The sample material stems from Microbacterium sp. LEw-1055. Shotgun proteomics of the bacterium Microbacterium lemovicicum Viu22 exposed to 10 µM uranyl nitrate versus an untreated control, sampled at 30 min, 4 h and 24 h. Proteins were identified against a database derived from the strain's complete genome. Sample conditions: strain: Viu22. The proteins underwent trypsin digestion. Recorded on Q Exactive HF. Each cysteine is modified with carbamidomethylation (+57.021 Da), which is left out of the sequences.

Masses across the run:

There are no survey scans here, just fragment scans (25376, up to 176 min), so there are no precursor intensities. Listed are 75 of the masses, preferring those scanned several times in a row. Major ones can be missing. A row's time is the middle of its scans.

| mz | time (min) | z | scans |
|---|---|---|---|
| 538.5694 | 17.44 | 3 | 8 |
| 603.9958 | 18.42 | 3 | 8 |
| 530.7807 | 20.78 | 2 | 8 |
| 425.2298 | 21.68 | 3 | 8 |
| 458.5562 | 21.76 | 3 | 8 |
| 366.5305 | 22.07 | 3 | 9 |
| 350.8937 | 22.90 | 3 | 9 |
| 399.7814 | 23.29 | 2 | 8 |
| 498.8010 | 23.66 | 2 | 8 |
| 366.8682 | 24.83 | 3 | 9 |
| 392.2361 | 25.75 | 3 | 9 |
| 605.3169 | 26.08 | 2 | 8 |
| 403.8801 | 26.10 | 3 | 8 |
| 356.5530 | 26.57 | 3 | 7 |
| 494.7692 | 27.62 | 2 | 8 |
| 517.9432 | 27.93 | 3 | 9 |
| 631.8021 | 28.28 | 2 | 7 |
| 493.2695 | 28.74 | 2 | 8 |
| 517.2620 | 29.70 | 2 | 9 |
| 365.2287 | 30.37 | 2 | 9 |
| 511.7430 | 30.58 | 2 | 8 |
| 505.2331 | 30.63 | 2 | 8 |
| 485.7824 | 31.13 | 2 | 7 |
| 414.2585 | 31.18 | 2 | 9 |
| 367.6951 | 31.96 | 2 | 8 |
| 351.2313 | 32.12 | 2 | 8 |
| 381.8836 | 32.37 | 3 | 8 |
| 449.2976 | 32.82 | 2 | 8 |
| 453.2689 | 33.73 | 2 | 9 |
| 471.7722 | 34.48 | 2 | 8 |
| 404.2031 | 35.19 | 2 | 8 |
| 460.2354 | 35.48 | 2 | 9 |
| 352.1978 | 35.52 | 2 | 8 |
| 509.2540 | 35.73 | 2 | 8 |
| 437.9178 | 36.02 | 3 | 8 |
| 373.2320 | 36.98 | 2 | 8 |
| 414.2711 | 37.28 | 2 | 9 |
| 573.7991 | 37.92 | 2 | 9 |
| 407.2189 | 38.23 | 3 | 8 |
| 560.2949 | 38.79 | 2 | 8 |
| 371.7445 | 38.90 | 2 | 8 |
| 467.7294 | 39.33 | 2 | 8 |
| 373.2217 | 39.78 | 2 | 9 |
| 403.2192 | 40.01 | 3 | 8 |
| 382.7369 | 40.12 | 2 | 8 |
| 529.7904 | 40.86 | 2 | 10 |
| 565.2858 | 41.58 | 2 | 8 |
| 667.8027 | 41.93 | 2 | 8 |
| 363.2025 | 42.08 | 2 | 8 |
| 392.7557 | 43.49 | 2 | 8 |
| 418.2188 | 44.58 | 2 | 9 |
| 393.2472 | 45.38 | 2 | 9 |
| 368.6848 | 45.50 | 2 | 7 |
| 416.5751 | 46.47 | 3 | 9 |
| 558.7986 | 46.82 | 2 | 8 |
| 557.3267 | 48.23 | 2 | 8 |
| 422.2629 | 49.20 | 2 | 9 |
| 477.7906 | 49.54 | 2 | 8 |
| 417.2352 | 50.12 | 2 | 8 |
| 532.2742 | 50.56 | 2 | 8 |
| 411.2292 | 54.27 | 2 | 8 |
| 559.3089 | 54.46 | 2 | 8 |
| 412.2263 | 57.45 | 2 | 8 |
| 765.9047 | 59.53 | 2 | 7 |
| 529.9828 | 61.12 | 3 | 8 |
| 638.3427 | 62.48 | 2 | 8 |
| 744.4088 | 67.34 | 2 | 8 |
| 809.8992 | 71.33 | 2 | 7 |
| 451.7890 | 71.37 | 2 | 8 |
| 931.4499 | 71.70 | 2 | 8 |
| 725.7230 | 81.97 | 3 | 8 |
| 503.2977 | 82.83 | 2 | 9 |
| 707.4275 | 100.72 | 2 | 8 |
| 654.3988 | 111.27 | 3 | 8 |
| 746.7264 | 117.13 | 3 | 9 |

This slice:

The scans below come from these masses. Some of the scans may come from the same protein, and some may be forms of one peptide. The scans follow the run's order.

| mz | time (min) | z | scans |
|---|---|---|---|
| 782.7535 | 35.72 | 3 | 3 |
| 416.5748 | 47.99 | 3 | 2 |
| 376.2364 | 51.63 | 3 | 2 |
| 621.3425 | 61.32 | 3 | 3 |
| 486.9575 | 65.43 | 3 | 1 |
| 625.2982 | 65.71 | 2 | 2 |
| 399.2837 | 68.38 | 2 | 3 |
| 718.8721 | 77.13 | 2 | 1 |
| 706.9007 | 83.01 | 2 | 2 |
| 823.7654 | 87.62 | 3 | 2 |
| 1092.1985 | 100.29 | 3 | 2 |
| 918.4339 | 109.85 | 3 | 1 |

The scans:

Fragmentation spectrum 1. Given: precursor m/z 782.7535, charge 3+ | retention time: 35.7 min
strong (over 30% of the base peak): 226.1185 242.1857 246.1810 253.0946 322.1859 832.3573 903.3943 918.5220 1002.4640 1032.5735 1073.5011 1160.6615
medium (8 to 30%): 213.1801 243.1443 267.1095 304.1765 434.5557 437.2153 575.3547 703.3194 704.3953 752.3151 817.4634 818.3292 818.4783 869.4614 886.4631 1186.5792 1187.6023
Candidate: AIHDHEEAVALKNTLESNKVK [firm]
Peak annotations: int. LK (242.1857), int. KN (243.1443), y2 (246.1810), int. HD (253.0946), int. HE (267.1095), b3-H2O (304.1765), b3 (322.1859), b4 (437.2153), y5 (575.3547), b6 (703.3194), y6 (704.3953), y7 (817.4634), b7 (832.3573), b16++ (886.4631), b8 (903.3943), y8 (918.5220), b9 (1002.4640), y9 (1032.5735), b10 (1073.5011), y10 (1160.6615), b11 (1186.5792)

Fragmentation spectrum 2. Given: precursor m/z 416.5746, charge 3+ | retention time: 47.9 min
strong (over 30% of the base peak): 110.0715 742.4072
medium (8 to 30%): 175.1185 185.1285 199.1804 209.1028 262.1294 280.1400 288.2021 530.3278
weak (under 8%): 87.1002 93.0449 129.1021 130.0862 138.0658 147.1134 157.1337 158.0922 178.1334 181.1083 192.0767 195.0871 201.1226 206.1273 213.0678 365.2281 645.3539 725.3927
Candidate: ILAAHPDIEIR [firm]
Peak annotations: imm. H (110.0715), int. LA-CO (157.1337), y1-NH3 (158.0922), y1 (175.1185), int. AH-CO (181.1083), int. LA (185.1285), a2 (199.1804), int. AH (209.1028), int. AAH (280.1400), y2 (288.2021), y4 (530.3278), y5 (645.3539), y6 (742.4072)

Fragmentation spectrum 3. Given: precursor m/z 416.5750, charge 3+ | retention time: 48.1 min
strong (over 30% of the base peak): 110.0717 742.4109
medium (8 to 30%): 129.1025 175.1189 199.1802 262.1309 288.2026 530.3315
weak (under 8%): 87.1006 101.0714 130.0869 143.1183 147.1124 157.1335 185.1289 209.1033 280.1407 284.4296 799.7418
The same precursor as scan 2 and at about the same time. Shared peaks include scan 2's y1, y2, y4 and y6.
Candidate: ILAAHPDIEIR [good]
Peak annotations: imm. H (110.0717), int. LA-CO (157.1335), y1 (175.1189), int. LA (185.1289), a2 (199.1802), int. AH (209.1033), int. AAH (280.1407), y2 (288.2026), y4 (530.3315), y6 (742.4109)

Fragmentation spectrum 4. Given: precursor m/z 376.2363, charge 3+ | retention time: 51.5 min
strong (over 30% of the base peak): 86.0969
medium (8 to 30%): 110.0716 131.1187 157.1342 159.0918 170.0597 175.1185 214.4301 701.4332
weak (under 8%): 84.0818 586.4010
Candidate: LQAIDAVLKR [good]
Peak annotations: imm. K-NH3 (84.0818), imm. L/I (86.0969), y1 (175.1185), y5 (586.4010), y6 (701.4332)

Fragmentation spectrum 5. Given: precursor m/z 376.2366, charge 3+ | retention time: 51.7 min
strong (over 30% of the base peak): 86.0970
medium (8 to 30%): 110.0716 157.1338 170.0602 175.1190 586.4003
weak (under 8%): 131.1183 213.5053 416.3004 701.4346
The same precursor as scan 4 and at about the same time. The peaks in common include that scan's y1, y5 and y6.
Candidate: LQAIDAVLKR [good]
Peak annotations: imm. L/I (86.0970), y1 (175.1190), y3 (416.3004), y5 (586.4003), y6 (701.4346)

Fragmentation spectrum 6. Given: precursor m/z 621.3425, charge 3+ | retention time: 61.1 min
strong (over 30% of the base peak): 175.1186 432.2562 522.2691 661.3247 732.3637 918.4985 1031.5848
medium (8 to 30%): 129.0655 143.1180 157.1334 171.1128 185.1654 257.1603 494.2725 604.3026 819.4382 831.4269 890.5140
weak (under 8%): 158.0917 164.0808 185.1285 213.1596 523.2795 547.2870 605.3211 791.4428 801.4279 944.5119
Candidate: ALEAHPSLVIVAGGDGTVR [firm]
Peak annotations: int. AG (129.0655), int. VA-CO (143.1180), a2 (157.1334), y1-NH3 (158.0917), int. VA (171.1128), y1 (175.1186), b2 (185.1285), int. LV-CO (185.1654), int. LV (213.1596), y2-NH3 (257.1603), y4 (432.2562), a5 (494.2725), b5 (522.2691), y5 (547.2870), y6 (604.3026), y7 (661.3247), y8 (732.3637), a8 (791.4428), b8-H2O (801.4279), b8 (819.4382), y9 (831.4269), a9 (890.5140), b9 (918.4985), y10 (944.5119), b10 (1031.5848)

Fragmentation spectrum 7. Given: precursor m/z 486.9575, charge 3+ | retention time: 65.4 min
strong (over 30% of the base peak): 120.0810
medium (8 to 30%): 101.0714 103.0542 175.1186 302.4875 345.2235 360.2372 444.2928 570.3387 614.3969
Candidate: SRVQVFQGIVIGR [good]
Peak annotations: imm. Q (101.0714), imm. F (120.0810), y1 (175.1186), y3 (345.2235), y4 (444.2928), b5 (570.3387), y6 (614.3969)

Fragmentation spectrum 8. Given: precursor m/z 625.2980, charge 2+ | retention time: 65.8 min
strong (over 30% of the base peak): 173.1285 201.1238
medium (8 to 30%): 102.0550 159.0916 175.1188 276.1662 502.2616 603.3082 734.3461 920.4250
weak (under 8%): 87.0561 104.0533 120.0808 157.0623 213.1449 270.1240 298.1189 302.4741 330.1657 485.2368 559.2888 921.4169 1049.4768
Candidate: SLEWMTPETR [firm]
Peak annotations: imm. E (102.0550), imm. M (104.0533), imm. W (159.0916), a2 (173.1285), y1 (175.1188), b2 (201.1238), y2 (276.1662), b3 (330.1657), y4-NH3 (485.2368), y4 (502.2616), y5 (603.3082), y6 (734.3461), y7 (920.4250), y8 (1049.4768)

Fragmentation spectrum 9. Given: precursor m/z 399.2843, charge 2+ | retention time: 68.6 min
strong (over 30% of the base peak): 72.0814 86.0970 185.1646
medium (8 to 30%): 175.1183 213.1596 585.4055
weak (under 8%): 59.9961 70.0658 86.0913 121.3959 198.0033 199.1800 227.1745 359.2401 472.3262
Candidate: IVLLLAR [firm]
Source protein: Membrane protein (RSA3_08855, A0A147F7Z5, Microbacterium testaceum)
Peak annotations: imm. V (72.0814), imm. L/I (86.0970), y1 (175.1183), a2 (185.1646), int. LL-CO (199.1800), b2 (213.1596), int. LL (227.1745), y3 (359.2401), y4 (472.3262), y5 (585.4055)

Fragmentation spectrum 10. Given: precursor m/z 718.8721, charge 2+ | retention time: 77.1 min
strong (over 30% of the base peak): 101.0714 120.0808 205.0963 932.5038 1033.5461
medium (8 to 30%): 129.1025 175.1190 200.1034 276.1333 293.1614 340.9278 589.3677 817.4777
Candidate: FGAQTDEVTSLLR [firm]
Source protein: Sugar kinase (MTE01_26990, A0A4Y3QN92, Microbacterium testaceum)
Peak annotations: imm. Q (101.0714), imm. F (120.0808), y1 (175.1190), int. AQ (200.1034), b2 (205.0963), b3 (276.1333), y5 (589.3677), y7 (817.4777), y8 (932.5038), y9 (1033.5461)

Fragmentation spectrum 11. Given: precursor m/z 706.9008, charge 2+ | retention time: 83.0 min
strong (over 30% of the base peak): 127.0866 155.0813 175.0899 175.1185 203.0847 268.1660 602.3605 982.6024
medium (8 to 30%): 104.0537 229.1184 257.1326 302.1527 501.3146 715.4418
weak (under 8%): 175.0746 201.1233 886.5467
Candidate: AMVEPGLITAAALR [firm]
Peak annotations: imm. M (104.0537), int. PG-CO (127.0866), int. PG (155.0813), a2 (175.0899), y1 (175.1185), int. VE-CO (201.1233), b2 (203.0847), int. VE (229.1184), int. PGL (268.1660), b3 (302.1527), y5 (501.3146), y6 (602.3605), y7 (715.4418), y10 (982.6024)

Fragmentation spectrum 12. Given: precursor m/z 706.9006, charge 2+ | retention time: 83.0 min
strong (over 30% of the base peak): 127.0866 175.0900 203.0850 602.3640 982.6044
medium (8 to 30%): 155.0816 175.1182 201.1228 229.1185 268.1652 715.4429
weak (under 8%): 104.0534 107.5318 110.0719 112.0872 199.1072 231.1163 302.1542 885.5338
Same precursor as scan 11 and at about the same time. The peaks in common include that scan's b2, b3, y1, y6, y7 and y10.
Candidate: AMVEPGLITAAALR [good]
Peak annotations: imm. M (104.0534), imm. R-NH3 (112.0872), int. PG-CO (127.0866), int. PG (155.0816), a2 (175.0900), y1 (175.1182), int. VE-CO (201.1228), b2 (203.0850), int. VE (229.1185), int. MV (231.1163), int. PGL (268.1652), b3 (302.1542), y6 (602.3640), y7 (715.4429), y10 (982.6044)

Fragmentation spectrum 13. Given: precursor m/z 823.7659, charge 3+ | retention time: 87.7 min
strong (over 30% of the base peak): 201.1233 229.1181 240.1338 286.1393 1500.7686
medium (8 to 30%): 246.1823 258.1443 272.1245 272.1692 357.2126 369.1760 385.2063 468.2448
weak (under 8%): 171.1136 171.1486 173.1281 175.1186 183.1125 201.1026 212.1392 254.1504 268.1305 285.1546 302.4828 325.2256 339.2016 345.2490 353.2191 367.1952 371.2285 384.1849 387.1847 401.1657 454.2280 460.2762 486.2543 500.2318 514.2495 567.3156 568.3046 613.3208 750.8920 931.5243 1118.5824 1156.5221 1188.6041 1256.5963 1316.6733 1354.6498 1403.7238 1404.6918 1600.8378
Candidate: DLGVDLGTVVPSGAAGEVTRDDVVK [firm]
Peak annotations: int. LG (171.1136), y3++ (173.1281), a2 (201.1233), b2 (229.1181), y2 (246.1823), a3 (258.1443), b3-H2O (268.1305), int. GVD (272.1245), b3 (286.1393), y3 (345.2490), a4 (357.2126), b4-H2O (367.1952), int. LGTV (371.2285), int. PSGAA (384.1849), b4 (385.2063), int. DLGT (387.1847), y4 (460.2762), b5 (500.2318), b6 (613.3208), y15++ (750.8920), y8 (931.5243), y11 (1188.6041), y13 (1316.6733), y14 (1403.7238), y15 (1500.7686)

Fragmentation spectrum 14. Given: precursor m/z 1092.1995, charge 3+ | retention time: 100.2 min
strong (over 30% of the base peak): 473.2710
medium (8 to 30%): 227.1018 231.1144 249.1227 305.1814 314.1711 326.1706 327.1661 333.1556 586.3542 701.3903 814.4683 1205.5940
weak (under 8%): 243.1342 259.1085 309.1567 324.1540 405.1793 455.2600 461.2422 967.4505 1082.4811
Candidate: ALEFGQPEPVETYSSSPHLFEDLDIPAGTK [good]
Peak annotations: int. PE (227.1018), int. LE (243.1342), y3 (305.1814), b3 (314.1711), int. PEP (324.1540), int. EPV (326.1706), int. PAGT (327.1661), int. FGQ (333.1556), y5-H2O (455.2600), b4 (461.2422), y5 (473.2710), y6 (586.3542), y7 (701.3903), y8 (814.4683), y11 (1205.5940)

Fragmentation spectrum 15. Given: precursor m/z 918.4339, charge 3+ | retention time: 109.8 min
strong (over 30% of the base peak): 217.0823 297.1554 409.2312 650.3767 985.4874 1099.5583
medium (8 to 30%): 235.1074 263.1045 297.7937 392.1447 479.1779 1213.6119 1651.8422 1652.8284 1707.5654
Candidate: TDFDEFSFLPAQAADIGYDGALPHR [good]
Peak annotations: b2 (217.0823), int. FS (235.1074), int. DF (263.1045), int. PAQ (297.1554), int. FDE (392.1447), y3 (409.2312), b4 (479.1779), y6 (650.3767), y9 (985.4874)

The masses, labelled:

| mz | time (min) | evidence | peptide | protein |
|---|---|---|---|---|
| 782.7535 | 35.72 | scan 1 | AIHDHEEAVALKNTLESNKVK | - |
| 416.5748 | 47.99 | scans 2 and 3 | ILAAHPDIEIR | - |
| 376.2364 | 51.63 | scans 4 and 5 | LQAIDAVLKR | - |
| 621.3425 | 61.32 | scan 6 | ALEAHPSLVIVAGGDGTVR | - |
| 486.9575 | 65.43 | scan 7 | SRVQVFQGIVIGR | - |
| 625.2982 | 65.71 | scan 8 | SLEWMTPETR | - |
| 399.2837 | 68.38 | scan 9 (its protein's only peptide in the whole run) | IVLLLAR | Membrane protein (A0A147F7Z5) (rests on one peptide) |
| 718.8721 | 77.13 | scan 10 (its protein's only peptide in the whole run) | FGAQTDEVTSLLR | Sugar kinase (A0A4Y3QN92) (rests on one peptide) |
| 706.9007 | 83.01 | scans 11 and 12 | AMVEPGLITAAALR | - |
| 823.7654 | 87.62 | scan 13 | DLGVDLGTVVPSGAAGEVTRDDVVK | - |
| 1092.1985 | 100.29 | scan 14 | ALEFGQPEPVETYSSSPHLFEDLDIPAGTK | - |
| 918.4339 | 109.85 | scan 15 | TDFDEFSFLPAQAADIGYDGALPHR | - |